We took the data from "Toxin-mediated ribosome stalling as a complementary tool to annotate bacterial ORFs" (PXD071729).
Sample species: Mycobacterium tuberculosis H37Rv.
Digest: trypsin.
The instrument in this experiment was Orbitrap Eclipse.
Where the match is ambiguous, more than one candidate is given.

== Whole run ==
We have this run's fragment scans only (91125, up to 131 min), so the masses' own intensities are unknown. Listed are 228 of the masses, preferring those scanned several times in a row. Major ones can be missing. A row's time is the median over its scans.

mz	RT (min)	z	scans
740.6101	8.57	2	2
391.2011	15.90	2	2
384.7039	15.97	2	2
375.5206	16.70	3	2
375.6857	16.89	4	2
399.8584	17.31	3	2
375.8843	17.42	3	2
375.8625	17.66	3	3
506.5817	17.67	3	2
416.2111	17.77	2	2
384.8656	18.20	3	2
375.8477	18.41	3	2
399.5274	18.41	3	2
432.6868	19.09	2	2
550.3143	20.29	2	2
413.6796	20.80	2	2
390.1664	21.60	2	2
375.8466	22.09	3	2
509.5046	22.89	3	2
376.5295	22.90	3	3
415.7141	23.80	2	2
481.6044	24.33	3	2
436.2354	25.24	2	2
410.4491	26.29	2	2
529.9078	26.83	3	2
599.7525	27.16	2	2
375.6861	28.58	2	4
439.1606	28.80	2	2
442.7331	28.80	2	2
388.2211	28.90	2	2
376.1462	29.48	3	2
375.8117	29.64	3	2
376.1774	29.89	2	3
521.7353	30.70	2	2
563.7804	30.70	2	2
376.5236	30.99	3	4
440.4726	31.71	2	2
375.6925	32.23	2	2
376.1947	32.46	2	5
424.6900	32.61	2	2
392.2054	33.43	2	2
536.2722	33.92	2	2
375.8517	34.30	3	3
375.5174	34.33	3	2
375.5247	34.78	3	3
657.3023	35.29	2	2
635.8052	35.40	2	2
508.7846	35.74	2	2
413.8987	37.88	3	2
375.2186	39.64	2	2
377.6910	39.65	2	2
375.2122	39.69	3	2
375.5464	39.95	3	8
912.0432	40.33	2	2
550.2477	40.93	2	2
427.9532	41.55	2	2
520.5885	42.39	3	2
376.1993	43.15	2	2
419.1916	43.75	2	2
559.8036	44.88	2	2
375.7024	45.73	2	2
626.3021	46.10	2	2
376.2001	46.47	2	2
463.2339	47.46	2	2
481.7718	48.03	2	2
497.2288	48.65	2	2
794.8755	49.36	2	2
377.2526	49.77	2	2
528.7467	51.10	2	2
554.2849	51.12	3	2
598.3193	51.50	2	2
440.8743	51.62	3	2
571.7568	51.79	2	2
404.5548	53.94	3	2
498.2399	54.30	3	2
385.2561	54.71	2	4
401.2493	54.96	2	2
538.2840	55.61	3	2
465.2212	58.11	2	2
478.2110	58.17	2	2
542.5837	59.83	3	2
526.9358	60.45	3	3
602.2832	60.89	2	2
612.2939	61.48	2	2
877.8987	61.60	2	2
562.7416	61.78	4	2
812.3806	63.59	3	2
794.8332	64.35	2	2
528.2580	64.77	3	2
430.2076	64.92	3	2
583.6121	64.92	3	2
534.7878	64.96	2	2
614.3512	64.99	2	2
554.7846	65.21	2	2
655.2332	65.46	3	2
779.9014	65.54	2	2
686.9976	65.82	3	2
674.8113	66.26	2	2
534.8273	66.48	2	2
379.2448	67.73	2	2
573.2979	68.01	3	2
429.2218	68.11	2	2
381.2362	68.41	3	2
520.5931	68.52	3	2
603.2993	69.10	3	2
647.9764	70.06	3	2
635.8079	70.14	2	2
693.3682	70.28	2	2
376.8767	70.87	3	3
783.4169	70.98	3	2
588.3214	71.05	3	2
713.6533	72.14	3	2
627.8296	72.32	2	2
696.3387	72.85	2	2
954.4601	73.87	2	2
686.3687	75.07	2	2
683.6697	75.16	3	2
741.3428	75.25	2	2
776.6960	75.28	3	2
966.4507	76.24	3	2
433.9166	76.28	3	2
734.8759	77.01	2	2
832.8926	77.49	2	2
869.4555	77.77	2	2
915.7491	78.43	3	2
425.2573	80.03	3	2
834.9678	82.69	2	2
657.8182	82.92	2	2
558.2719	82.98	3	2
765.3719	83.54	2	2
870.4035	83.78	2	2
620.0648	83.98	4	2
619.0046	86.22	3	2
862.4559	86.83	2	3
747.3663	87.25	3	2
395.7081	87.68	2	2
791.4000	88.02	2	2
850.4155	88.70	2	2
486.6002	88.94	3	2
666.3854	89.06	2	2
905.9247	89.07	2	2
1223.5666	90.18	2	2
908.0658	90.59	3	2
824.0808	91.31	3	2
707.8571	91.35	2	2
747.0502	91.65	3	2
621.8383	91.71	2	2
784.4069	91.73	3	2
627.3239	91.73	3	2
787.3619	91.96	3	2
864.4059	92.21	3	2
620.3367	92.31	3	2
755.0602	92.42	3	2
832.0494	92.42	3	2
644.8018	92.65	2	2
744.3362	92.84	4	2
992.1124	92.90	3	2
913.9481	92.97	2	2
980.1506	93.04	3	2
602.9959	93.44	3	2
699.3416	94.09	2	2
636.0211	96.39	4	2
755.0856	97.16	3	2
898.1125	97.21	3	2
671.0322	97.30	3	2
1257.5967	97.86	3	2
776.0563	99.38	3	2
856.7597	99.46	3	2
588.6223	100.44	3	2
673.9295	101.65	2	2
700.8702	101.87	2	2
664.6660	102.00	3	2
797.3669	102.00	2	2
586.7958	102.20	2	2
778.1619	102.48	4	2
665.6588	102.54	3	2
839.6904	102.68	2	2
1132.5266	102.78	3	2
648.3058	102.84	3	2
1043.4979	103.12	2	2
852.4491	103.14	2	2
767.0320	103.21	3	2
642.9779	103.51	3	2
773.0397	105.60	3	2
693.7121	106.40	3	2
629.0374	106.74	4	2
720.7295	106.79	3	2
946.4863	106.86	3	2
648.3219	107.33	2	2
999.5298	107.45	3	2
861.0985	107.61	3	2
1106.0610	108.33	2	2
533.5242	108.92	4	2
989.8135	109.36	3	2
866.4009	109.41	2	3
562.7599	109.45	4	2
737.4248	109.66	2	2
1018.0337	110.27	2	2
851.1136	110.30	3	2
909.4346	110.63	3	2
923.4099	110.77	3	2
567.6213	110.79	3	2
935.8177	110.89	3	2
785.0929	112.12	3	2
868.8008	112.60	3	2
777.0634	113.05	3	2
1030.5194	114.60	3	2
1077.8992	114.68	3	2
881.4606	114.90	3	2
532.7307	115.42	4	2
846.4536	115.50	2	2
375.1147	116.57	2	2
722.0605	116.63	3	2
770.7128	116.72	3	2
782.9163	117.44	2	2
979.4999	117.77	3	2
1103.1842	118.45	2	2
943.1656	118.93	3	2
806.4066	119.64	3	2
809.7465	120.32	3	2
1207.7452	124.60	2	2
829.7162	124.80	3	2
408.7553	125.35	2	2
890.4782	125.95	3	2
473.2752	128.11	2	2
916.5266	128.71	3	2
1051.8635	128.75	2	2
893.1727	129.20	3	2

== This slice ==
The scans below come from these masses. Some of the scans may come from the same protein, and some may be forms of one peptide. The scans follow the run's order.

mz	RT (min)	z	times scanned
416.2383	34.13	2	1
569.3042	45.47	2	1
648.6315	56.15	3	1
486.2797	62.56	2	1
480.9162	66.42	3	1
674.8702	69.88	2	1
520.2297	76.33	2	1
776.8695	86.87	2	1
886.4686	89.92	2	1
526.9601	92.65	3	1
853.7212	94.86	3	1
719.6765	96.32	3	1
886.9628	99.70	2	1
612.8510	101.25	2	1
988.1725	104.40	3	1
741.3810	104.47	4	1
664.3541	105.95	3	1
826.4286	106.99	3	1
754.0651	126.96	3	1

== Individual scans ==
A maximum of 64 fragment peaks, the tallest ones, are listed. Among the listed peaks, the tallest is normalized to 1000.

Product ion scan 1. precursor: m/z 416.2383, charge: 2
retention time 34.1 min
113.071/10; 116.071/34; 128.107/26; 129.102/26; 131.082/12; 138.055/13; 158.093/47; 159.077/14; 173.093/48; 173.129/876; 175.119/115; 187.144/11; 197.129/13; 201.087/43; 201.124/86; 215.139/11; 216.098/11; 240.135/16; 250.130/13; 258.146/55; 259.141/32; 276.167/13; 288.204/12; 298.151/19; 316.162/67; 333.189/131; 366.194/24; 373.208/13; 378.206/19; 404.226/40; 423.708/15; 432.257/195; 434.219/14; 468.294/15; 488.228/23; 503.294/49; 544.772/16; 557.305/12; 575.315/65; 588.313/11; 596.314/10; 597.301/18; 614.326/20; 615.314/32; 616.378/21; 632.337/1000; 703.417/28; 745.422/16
Ranked matches:
- NTLVSAAR - moderate
- NTLVASAR - very low
Two adjacent residues could be the other way round.
From: Putative S-adenosyl-L-methionine-dependent methyltransferase Rv0281 (Rv0281, P9WFI9), if the peptide is right
Interpreted peaks for the first candidate: 158.093 -> y1-NH3 | 175.119 -> y1 | 216.098 -> b2 | 404.226 -> y4 | 503.294 -> y5 | 616.378 -> y6

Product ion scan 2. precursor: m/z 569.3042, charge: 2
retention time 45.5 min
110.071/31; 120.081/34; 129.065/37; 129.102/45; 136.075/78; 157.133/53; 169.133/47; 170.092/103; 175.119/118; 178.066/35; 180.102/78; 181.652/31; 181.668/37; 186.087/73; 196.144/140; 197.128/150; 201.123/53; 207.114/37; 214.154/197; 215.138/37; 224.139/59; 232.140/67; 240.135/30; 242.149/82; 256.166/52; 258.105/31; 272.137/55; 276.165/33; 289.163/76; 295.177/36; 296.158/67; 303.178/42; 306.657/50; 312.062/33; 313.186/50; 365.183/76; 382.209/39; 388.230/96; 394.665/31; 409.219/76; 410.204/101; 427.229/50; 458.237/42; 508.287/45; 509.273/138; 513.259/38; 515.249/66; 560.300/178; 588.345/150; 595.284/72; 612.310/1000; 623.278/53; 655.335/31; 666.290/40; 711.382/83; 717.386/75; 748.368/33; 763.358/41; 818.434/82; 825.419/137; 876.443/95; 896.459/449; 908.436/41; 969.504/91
Ranked matches:
- QIANVPGPEGR - very high
From: Probable sugar transferase (Rv1516c, P71795)
Interpreted peaks: 169.133 -> int VP-CO | 175.119 -> y1 | 186.087 -> int AN | 197.128 -> int VP | 214.154 -> a2 | 224.139 -> b2-H2O | 232.140 -> y2 | 242.149 -> b2 | 295.177 -> b3-H2O | 296.158 -> b3-NH3 | 306.657 -> y6²⁺ | 313.186 -> b3 | 382.209 -> int ANVP | 409.219 -> b4-H2O | 410.204 -> b4-NH3 | 427.229 -> b4 | 458.237 -> y4 | 508.287 -> b5-H2O | 509.273 -> b5-NH3 | 560.300 -> p-H2O²⁺ | 595.284 -> y6-NH3 | 612.310 -> y6 | 711.382 -> y7 | 825.419 -> y8 | 896.459 -> y9

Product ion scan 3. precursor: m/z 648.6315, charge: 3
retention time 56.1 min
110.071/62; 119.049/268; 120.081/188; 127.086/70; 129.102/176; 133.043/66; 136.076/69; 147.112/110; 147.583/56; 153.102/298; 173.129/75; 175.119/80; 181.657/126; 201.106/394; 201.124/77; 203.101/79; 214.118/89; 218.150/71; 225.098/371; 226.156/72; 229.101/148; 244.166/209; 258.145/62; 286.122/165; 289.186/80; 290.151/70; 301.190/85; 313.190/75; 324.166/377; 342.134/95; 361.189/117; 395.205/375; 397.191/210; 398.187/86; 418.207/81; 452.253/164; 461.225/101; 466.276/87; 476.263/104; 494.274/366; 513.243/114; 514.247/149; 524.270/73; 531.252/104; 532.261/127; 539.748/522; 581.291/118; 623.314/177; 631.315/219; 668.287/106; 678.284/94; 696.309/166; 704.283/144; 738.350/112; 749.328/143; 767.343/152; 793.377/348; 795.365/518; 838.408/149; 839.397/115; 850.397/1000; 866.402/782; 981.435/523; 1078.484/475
Ranked matches:
- SHVAVEDGAPMGPDEYAAK - very high
From: Putative S-adenosyl-L-methionine-dependent methyltransferase Rv0281 (Rv0281, P9WFI9)
Interpreted peaks: 110.071 -> imm. H | 129.102 -> y1-H2O | 136.076 -> imm. Y | 147.112 -> y1 | 201.106 -> int PM-CO | 201.124 -> y2-NH3 | 218.150 -> y2 | 225.098 -> b2 | 229.101 -> int PM | 286.122 -> int PMG | 289.186 -> y3 | 324.166 -> b3 | 395.205 -> b4 | 397.191 -> y7²⁺ | 398.187 -> b8²⁺ | 452.253 -> y4 | 466.276 -> a5 | 476.263 -> b5-H2O | 494.274 -> b5 | 539.748 -> y10²⁺ | 581.291 -> y5 | 623.314 -> b6 | 696.309 -> y6 | 738.350 -> b7 | 793.377 -> y7 | 795.365 -> b8 | 838.408 -> a9 | 850.397 -> y8 | 866.402 -> b9 | 981.435 -> y9 | 1078.484 -> y10

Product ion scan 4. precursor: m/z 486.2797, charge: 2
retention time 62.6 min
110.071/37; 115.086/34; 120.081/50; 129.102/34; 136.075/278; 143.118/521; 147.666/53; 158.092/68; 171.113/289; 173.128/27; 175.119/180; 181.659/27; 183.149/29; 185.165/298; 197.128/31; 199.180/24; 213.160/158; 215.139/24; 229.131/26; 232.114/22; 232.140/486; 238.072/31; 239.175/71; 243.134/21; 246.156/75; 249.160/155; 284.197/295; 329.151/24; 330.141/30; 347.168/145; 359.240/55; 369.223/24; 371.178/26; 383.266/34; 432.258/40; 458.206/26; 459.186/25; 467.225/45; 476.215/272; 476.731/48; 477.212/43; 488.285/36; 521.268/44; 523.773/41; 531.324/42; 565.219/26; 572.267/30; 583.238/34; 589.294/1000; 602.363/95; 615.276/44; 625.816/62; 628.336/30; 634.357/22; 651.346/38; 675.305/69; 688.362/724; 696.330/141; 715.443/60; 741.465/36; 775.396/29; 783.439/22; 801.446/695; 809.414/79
Ranked matches:
- AVLVLEDGR - very high
From: Carbamoyl phosphate synthase small chain (carA, P9WPK5)
Interpreted peaks: 143.118 -> a2 | 158.092 -> y1-NH3 | 171.113 -> b2 | 175.119 -> y1 | 185.165 -> int VL-CO | 213.160 -> int VL | 215.139 -> int LE-CO | 232.140 -> y2 | 243.134 -> int LE | 284.197 -> b3 | 330.141 -> y3-NH3 | 347.168 -> y3 | 383.266 -> b4 | 459.186 -> y4-NH3 | 572.267 -> y5-NH3 | 589.294 -> y5 | 688.362 -> y6 | 783.439 -> y7-H2O | 801.446 -> y7

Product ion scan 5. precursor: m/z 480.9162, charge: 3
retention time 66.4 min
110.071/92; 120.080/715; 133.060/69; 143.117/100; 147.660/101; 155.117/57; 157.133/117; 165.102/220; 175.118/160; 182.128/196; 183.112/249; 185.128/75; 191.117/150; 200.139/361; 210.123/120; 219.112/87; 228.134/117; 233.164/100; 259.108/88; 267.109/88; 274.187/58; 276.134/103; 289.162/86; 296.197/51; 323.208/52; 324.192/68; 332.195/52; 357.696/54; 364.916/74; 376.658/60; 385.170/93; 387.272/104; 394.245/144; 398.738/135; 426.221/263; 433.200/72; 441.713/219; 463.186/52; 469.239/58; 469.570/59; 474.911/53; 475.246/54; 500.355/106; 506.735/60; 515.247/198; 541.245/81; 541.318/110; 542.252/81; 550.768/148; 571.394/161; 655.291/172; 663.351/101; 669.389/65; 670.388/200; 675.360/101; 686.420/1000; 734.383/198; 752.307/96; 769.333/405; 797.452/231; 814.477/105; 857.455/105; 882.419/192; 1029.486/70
Ranked matches:
- QVIAFLNNDHNR - very high
From: Protein NrdI (nrdI, P9WIZ3)
Interpreted peaks: 110.071 -> imm. H | 120.080 -> imm. F | 157.133 -> int IA-CO | 175.118 -> y1 | 185.128 -> int IA | 191.117 -> int AF-CO | 200.139 -> a2 | 210.123 -> b2-H2O | 219.112 -> int AF | 228.134 -> b2 | 289.162 -> y2 | 323.208 -> b3-H2O | 324.192 -> b3-NH3 | 332.195 -> int IAF | 376.658 -> y6-NH3²⁺ | 385.170 -> y6²⁺ | 394.245 -> b4-H2O | 426.221 -> y3 | 433.200 -> y7-NH3²⁺ | 441.713 -> y7²⁺ | 474.911 -> p-H2O³⁺ | 475.246 -> p-NH3³⁺ | 506.735 -> y8-NH3²⁺ | 515.247 -> y8²⁺ | 541.245 -> y4 | 541.318 -> b5-H2O | 542.252 -> y9-NH3²⁺ | 550.768 -> y9²⁺ | 655.291 -> y5 | 752.307 -> y6-NH3 | 769.333 -> y6 | 882.419 -> y7 | 1029.486 -> y8

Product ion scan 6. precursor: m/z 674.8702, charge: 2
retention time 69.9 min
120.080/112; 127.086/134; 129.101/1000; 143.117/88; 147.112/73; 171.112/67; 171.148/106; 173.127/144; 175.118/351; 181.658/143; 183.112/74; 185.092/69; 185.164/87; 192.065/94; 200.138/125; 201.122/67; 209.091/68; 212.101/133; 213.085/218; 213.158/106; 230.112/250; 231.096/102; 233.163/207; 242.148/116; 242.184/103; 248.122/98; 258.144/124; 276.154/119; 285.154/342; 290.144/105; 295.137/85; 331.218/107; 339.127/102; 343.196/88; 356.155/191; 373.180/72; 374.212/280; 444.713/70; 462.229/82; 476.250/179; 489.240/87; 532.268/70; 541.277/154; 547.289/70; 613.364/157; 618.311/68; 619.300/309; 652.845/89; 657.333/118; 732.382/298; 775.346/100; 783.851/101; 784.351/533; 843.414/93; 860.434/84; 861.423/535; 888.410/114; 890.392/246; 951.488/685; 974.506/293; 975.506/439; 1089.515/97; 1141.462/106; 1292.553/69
Ranked matches:
- GINIPVVDHATGR - high
From: Carbamoyl phosphate synthase small chain (carA, P9WPK5)
Interpreted peaks: 143.117 -> a2 | 171.112 -> b2 | 175.118 -> y1 | 285.154 -> b3 | 476.250 -> y9²⁺ | 541.277 -> y5 | 951.488 -> y9

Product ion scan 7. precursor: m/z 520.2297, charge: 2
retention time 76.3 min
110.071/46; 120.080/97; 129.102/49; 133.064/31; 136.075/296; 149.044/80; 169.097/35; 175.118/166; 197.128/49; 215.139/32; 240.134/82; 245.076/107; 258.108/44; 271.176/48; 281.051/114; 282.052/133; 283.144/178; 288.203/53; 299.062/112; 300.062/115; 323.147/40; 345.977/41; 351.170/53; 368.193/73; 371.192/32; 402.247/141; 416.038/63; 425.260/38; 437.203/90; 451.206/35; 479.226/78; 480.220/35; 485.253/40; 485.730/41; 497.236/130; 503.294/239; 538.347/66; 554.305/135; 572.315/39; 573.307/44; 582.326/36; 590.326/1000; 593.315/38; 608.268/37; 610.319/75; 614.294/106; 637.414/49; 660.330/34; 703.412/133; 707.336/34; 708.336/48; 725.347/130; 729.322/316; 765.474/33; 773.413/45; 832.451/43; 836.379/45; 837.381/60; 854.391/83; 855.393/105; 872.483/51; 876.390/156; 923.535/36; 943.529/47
Ranked matches:
- YFDEYFR - very high
From: Putative S-adenosyl-L-methionine-dependent methyltransferase Rv0281 (Rv0281, P9WFI9)
Interpreted peaks: 120.080 -> imm. F | 136.075 -> imm. Y | 175.118 -> y1 | 283.144 -> a2 | 485.253 -> y3 | 614.294 -> y4 | 729.322 -> y5 | 876.390 -> y6
Probably co-isolated: HNQAHGIDPALGTQVLHLR [z=4] - 288.203 -> y2 | 425.260 -> y3 | 451.206 -> b4 | 538.347 -> y4 | 637.414 -> y5 | 765.474 -> y6

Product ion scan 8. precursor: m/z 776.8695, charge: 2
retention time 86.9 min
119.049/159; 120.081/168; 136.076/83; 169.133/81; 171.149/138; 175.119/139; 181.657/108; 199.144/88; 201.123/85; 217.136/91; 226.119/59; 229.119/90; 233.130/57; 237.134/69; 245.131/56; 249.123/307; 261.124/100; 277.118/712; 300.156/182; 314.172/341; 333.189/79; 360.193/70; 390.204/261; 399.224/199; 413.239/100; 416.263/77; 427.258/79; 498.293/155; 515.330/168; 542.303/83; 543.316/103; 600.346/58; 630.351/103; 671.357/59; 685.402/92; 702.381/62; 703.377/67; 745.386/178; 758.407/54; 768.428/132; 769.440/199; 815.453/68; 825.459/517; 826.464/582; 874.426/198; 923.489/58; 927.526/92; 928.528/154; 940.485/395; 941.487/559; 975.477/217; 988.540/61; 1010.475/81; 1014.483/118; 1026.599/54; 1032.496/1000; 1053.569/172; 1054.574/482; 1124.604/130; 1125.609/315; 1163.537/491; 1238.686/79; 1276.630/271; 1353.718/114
Ranked matches:
- FELMGTEDDVAAVR - very high
From: Protein NrdI (nrdI, P9WIZ3)
Interpreted peaks: 120.081 -> imm. F | 175.119 -> y1 | 249.123 -> a2 | 277.118 -> b2 | 390.204 -> b3 | 416.263 -> y4 | 515.330 -> y5 | 630.351 -> y6 | 745.386 -> y7 | 874.426 -> y8 | 975.477 -> y9 | 1014.483 -> y10-H2O | 1032.496 -> y10 | 1163.537 -> y11 | 1276.630 -> y12
Probably co-isolated: VVDLAIDGPAGPIGTR [z=2] - 199.144 -> b2 | 314.172 -> b3 | 333.189 -> y3 | 427.258 -> b4 | 498.293 -> b5 | 600.346 -> y6 | 825.459 -> y9 | 940.485 -> y10 | 1053.569 -> y11 | 1124.604 -> y12

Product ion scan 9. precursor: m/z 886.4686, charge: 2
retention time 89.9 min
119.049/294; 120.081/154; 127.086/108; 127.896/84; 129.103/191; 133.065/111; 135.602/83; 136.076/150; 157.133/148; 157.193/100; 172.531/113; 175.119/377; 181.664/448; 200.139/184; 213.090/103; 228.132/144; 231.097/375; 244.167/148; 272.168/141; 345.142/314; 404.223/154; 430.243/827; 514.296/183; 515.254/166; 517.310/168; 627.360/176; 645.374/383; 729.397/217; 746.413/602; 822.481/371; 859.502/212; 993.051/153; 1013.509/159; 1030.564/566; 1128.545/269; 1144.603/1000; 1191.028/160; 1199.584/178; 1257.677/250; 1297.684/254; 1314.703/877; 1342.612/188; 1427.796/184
Ranked matches:
- TENLGLNGNLTGALSAAR - very high
From: Probable sugar transferase (Rv1516c, P71795)
Interpreted peaks: 175.119 -> y1 | 200.139 -> int NL-CO | 213.090 -> b2-H2O | 228.132 -> int NL | 231.097 -> b2 | 345.142 -> b3 | 404.223 -> y4 | 515.254 -> b5 | 517.310 -> y5 | 627.360 -> y7-H2O | 645.374 -> y7 | 729.397 -> y8-NH3 | 746.413 -> y8 | 859.502 -> y9 | 1030.564 -> y11 | 1144.603 -> y12 | 1257.677 -> y13 | 1297.684 -> y14-NH3 | 1314.703 -> y14 | 1427.796 -> y15

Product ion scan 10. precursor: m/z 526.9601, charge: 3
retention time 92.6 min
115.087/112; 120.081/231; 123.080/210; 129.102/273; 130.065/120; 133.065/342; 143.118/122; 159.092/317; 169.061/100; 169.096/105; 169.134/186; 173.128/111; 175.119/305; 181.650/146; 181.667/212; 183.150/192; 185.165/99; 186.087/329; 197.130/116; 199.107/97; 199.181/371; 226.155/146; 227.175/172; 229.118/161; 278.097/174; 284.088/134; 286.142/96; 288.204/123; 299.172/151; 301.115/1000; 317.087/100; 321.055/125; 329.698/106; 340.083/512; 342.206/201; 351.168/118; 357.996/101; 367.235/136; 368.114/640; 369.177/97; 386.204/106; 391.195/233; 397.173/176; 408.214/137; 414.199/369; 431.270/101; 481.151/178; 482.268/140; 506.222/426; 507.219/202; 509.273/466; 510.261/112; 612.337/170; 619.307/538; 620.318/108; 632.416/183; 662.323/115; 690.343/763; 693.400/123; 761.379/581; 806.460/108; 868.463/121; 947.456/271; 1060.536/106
Ranked matches:
- PKPVPIWAALDTDR - very high
From: Conserved protein (Rv2061c, O86340)
Interpreted peaks: 159.092 -> imm. W | 175.119 -> y1 | 226.155 -> b2 | 391.195 -> y3 | 506.222 -> y4 | 619.307 -> y5 | 620.318 -> y11-NH3²⁺ | 632.416 -> b6 | 690.343 -> y6 | 761.379 -> y7 | 947.456 -> y8 | 1060.536 -> y9

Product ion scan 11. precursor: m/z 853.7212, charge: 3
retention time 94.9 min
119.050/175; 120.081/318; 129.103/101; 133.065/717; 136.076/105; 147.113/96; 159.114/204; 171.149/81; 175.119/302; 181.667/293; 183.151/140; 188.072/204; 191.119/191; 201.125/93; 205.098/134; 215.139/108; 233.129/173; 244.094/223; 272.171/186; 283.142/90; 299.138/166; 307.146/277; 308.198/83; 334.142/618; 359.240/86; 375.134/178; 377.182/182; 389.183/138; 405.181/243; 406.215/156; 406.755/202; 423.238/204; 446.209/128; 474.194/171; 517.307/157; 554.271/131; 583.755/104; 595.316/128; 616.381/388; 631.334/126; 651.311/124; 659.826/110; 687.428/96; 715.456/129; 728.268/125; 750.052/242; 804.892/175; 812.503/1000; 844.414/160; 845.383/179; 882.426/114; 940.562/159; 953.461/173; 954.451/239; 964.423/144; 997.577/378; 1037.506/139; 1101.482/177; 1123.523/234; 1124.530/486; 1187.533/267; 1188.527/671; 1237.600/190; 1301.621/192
Ranked matches: no peptide assigned

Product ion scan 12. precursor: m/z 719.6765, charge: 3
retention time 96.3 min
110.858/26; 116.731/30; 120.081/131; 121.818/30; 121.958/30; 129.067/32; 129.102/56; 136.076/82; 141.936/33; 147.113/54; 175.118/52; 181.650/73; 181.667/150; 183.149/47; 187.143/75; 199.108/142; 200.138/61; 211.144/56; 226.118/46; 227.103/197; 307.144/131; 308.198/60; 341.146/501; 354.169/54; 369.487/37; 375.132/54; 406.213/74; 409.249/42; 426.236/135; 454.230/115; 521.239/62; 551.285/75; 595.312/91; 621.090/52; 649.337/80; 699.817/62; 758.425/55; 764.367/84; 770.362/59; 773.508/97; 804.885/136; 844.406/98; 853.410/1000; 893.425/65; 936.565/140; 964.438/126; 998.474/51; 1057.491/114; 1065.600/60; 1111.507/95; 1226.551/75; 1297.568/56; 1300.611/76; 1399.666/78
Ranked matches: no confident match

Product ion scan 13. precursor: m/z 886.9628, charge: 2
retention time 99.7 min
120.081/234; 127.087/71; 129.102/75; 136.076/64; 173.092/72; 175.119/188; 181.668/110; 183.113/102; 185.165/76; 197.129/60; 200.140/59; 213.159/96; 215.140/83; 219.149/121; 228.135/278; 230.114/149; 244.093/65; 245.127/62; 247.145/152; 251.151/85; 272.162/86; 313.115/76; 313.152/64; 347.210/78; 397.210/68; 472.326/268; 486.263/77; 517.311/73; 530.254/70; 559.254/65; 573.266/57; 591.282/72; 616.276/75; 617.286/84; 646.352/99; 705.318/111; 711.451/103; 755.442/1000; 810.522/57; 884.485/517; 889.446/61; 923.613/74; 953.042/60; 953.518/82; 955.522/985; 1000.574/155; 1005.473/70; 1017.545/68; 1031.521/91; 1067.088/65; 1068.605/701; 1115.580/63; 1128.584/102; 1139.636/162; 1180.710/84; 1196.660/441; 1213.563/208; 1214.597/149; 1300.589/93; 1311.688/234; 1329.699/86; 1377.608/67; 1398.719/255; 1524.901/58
Ranked matches:
- AGVFSDGALAEPADLIAR - very high
From: Carbamoyl phosphate synthase small chain (carA, P9WPK5)
Interpreted peaks: 120.081 -> imm. F | 175.119 -> y1 | 200.140 -> a3 | 219.149 -> int VF-CO | 228.135 -> b3 | 244.093 -> int DGA | 247.145 -> int VF | 397.210 -> int PADL | 472.326 -> y4 | 559.254 -> b6-H2O | 616.276 -> b7-H2O | 705.318 -> b8 | 755.442 -> y7 | 884.485 -> y8 | 889.446 -> b10 | 955.522 -> y9 | 1068.605 -> y10 | 1139.636 -> y11 | 1196.660 -> y12 | 1311.688 -> y13 | 1398.719 -> y14
Probably co-isolated: TQTLDDVIQLETQLR [z=2] - 230.114 -> b2 | 517.311 -> y4 | 646.352 -> y5 | 1000.574 -> y8 | 1329.699 -> y11

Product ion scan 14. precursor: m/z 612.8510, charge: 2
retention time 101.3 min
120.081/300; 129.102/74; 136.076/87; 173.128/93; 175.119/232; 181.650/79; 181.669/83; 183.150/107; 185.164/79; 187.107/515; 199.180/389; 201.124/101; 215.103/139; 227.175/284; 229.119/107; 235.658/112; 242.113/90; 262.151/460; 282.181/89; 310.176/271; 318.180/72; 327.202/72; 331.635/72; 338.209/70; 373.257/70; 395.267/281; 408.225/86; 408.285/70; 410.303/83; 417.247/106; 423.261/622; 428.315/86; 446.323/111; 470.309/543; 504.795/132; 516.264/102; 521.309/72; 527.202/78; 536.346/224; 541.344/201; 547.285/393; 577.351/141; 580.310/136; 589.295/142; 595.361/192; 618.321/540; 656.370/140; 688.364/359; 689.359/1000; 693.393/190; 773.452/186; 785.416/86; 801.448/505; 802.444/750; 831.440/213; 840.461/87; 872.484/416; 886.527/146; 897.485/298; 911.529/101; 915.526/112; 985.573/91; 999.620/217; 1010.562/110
Ranked matches:
- (-17.03)-QVVILAAGLDSR - very high
From: Putative S-adenosyl-L-methionine-dependent methyltransferase Rv0281 (Rv0281, P9WFI9) (or a close relative)
Interpreted peaks: 175.119 -> y1 | 262.151 -> y2 | 282.181 -> a3 | 310.176 -> b3 | 395.267 -> a4 | 423.261 -> b4 | 536.346 -> b5 | 547.285 -> y5 | 618.321 -> y6 | 689.359 -> y7 | 785.416 -> y8-NH3 | 802.444 -> y8 | 915.526 -> y9
Probably co-isolated: DVLGFLYAQAK [z=2] - 215.103 -> b2 | 417.247 -> y4 | 580.310 -> y5 | 693.393 -> y6 | 840.461 -> y7 | 897.485 -> y8 | 1010.562 -> y9

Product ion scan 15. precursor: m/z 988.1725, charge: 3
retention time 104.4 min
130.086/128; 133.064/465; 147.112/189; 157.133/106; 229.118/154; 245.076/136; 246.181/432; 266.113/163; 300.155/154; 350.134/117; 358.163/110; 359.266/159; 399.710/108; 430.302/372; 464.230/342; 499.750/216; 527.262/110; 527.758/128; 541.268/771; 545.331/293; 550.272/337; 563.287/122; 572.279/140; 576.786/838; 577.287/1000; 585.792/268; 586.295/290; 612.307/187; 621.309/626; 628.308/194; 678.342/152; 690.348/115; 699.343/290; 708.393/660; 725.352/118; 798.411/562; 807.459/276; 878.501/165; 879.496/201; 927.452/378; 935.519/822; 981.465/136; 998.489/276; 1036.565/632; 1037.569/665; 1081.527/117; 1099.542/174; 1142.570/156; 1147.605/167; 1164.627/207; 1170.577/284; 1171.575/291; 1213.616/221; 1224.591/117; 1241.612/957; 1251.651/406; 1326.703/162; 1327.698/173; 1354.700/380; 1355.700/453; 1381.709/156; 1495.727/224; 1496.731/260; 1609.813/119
Ranked matches:
- GRPTSEAVEATAAILDESQTGAVYDAIVK - very high
From: Conserved protein (Rv2061c, O86340)
Interpreted peaks: 130.086 -> y1-NH3 | 147.112 -> y1 | 229.118 -> int VE | 245.076 -> int DE | 246.181 -> y2 | 300.155 -> int EAV | 350.134 -> int YDA | 358.163 -> int LDE | 359.266 -> y3 | 399.710 -> b8²⁺ | 430.302 -> y4 | 464.230 -> b9²⁺ | 499.750 -> b10²⁺ | 541.268 -> b11-H2O²⁺ | 545.331 -> y5 | 550.272 -> b11²⁺ | 576.786 -> b12-H2O²⁺ | 577.287 -> b12-H2O²⁺ iso1 | 585.792 -> b12²⁺ | 586.295 -> b12²⁺ iso1 | 612.307 -> b13-H2O²⁺ | 621.309 -> b13²⁺ | 628.308 -> b6 | 699.343 -> b7 | 708.393 -> y6 | 798.411 -> b8 | 807.459 -> y7 | 878.501 -> y8 | 927.452 -> b9 | 935.519 -> y9 | 981.465 -> b10-NH3 | 998.489 -> b10 | 1036.565 -> y10 | 1037.569 -> y10 iso1 | 1081.527 -> b11-H2O | 1099.542 -> b11 | 1147.605 -> y11-NH3 | 1164.627 -> y11 | 1170.577 -> b12 | 1171.575 -> b12 iso1 | 1213.616 -> a13 | 1224.591 -> b13-NH3 | 1241.612 -> b13 | 1251.651 -> y12 | 1326.703 -> a14 | 1327.698 -> a14 iso1 | 1354.700 -> b14 | 1355.700 -> b14 iso1 | 1495.727 -> y14 | 1496.731 -> y14 iso1

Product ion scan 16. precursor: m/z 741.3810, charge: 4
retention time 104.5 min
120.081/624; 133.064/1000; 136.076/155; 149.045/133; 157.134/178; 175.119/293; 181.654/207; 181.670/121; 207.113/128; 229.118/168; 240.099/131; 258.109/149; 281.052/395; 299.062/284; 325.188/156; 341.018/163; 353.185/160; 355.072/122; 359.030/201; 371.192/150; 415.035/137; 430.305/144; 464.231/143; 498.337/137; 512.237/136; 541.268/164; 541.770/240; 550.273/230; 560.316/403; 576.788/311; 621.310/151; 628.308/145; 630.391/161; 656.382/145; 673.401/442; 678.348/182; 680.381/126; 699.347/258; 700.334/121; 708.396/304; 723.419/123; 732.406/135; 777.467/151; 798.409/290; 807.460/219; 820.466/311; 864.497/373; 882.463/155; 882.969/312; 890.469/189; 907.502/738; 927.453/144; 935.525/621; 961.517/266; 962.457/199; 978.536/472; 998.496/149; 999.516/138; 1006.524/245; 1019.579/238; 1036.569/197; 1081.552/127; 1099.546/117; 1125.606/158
Same neutral mass as scan 15, at another charge and at about the same time. Shared peaks include scan 15's b11, b11²⁺, b13²⁺, y4, y6, y7, y9 and y10.
Ranked matches:
- GRPTSEAVEATAAILDESQTGAVYDAIVK - high
From: Conserved protein (Rv2061c, O86340)
Interpreted peaks: 136.076 -> imm. Y | 371.192 -> int AVEA | 430.305 -> y4 | 464.231 -> b9²⁺ | 541.268 -> b11-H2O²⁺ | 550.273 -> b11²⁺ | 576.788 -> b12-H2O²⁺ | 621.310 -> b13²⁺ | 628.308 -> b6 | 699.347 -> b7 | 708.396 -> y6 | 798.409 -> b8 | 807.460 -> y7 | 927.453 -> b9 | 935.525 -> y9 | 998.496 -> b10 | 1036.569 -> y10 | 1099.546 -> b11

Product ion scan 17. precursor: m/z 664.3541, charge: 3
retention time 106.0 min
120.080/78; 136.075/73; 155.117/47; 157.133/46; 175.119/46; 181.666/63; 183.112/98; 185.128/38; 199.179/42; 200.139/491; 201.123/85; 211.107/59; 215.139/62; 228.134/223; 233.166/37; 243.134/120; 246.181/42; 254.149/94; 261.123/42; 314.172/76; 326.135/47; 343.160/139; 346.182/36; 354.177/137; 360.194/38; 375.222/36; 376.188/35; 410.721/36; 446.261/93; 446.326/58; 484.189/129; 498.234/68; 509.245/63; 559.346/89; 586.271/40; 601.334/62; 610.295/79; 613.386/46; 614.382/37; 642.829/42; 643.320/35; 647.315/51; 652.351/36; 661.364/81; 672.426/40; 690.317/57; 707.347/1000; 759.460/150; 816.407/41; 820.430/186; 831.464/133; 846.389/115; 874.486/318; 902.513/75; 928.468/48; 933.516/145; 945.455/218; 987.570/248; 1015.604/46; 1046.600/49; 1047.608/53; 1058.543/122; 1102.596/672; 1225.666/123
Ranked matches:
- IEVDEPYVLILPTYGGGR - very high
From: Protein NrdI (nrdI, P9WIZ3)
Interpreted peaks: 136.075 -> imm. Y | 175.119 -> y1 | 215.139 -> a2 | 243.134 -> b2 | 346.182 -> y4 | 354.177 -> y7²⁺ | 360.194 -> int PYV | 410.721 -> y8²⁺ | 509.245 -> y5 | 586.271 -> b5 | 610.295 -> y6 | 690.317 -> y7-NH3 | 707.347 -> y7 | 820.430 -> y8 | 846.389 -> b7 | 933.516 -> y9 | 945.455 -> b8 | 1046.600 -> y10 | 1047.608 -> y10 iso1 | 1058.543 -> b9

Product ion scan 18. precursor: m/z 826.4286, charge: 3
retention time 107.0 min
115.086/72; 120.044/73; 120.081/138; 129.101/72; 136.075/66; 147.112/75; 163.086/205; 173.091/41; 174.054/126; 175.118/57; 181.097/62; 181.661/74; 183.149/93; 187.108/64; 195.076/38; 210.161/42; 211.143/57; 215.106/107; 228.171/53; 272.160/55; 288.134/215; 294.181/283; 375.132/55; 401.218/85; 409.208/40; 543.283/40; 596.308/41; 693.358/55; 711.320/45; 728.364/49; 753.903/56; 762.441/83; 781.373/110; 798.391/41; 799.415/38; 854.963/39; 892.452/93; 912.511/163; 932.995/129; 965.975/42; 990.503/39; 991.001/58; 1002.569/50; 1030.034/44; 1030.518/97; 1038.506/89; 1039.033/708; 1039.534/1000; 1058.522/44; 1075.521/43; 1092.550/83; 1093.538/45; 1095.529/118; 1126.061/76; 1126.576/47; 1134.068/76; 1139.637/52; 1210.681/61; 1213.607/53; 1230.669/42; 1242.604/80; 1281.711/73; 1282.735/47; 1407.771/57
Ranked matches:
- LPW(+3.99)PDGTTVFELDRPQVLDFK - high
From: Putative S-adenosyl-L-methionine-dependent methyltransferase Rv0281 (Rv0281, P9WFI9)
Interpreted peaks: 120.081 -> imm. F | 129.101 -> y1-H2O | 147.112 -> y1 | 183.149 -> a2 | 211.143 -> b2 | 294.181 -> y2 | 401.218 -> b3 | 409.208 -> y3 | 753.903 -> y12²⁺ | 932.995 -> y16²⁺ | 990.503 -> y17²⁺ | 991.001 -> y17²⁺ iso1 | 1002.569 -> y8 | 1030.034 -> y18-H2O²⁺ | 1030.518 -> y18-NH3²⁺ | 1039.033 -> y18²⁺ | 1039.534 -> y18²⁺ iso1 | 1092.550 -> b19²⁺ | 1134.068 -> y19²⁺ | 1230.669 -> y10

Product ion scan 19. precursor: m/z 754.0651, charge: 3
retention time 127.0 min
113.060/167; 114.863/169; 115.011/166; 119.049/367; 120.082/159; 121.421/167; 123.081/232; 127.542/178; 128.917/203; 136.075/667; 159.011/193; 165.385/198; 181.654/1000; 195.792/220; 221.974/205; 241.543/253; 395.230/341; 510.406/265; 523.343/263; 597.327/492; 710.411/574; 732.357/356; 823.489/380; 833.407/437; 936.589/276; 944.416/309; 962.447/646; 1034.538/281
Ranked matches:
- TPTFSDLAEAQYLLLTTFTK - high
From: Conserved protein (Rv2061c, O86340)
Interpreted peaks: 120.082 -> imm. F | 136.075 -> imm. Y | 395.230 -> y3 | 597.327 -> y5 | 710.411 -> y6 | 823.489 -> y7 | 833.407 -> b8 | 936.589 -> y8 | 962.447 -> b9

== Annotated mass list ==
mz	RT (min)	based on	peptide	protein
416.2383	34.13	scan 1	NTLVSAAR (uncertain)	Rv0281, if the peptide is right
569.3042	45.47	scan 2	QIANVPGPEGR	Probable sugar transferase (P71795)
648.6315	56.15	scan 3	SHVAVEDGAPMGPDEYAAK	Rv0281
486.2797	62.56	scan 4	AVLVLEDGR	carA
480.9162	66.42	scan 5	QVIAFLNNDHNR	nrdI
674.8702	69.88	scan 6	GINIPVVDHATGR	carA
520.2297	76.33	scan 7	YFDEYFR	Rv0281
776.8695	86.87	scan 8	FELMGTEDDVAAVR	nrdI
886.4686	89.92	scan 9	TENLGLNGNLTGALSAAR	Probable sugar transferase (P71795)
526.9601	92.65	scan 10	PKPVPIWAALDTDR	Conserved protein (O86340)
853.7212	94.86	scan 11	unknown	-
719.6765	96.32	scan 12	unknown	-
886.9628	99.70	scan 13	AGVFSDGALAEPADLIAR	carA
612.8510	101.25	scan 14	(-17.03)-QVVILAAGLDSR	Rv0281 (or a close relative)
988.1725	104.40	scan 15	GRPTSEAVEATAAILDESQTGAVYDAIVK	Conserved protein (O86340)
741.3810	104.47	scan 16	GRPTSEAVEATAAILDESQTGAVYDAIVK	Conserved protein (O86340)
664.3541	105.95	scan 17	IEVDEPYVLILPTYGGGR	nrdI
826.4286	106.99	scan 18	LPW(+3.99)PDGTTVFELDRPQVLDFK	Rv0281
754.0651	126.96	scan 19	TPTFSDLAEAQYLLLTTFTK	Conserved protein (O86340)

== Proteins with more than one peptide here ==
- Scans 2 and 9: 2 peptides of Probable sugar transferase (Rv1516c, P71795). These scans cover residues 72-89 and 266-276 of its 336 residues.
- Scans 3, 7, 14 and 18: 4 peptides of Putative S-adenosyl-L-methionine-dependent methyltransferase Rv0281 (Rv0281, P9WFI9). These scans cover residues 84-90, 99-110, 114-134 and 206-224 of its 302 residues. 1 of the peptides could also come from a close relative. Scan 1 may belong here too.
- Scans 4, 6 and 13: 3 peptides of Carbamoyl phosphate synthase small chain (carA, P9WPK5). These scans cover residues 4-12, 131-148 and 283-295 of its 376 residues.
- Scans 5, 8 and 17: 3 peptides of Protein NrdI (nrdI, P9WIZ3). These scans cover residues 38-55, 69-80 and 117-130 of its 150 residues.
- Scans 10, 15, 16 and 19: 3 peptides of Conserved protein (Rv2061c, O86340). These scans cover residues 2-21, 25-38 and 71-99 of its 134 residues.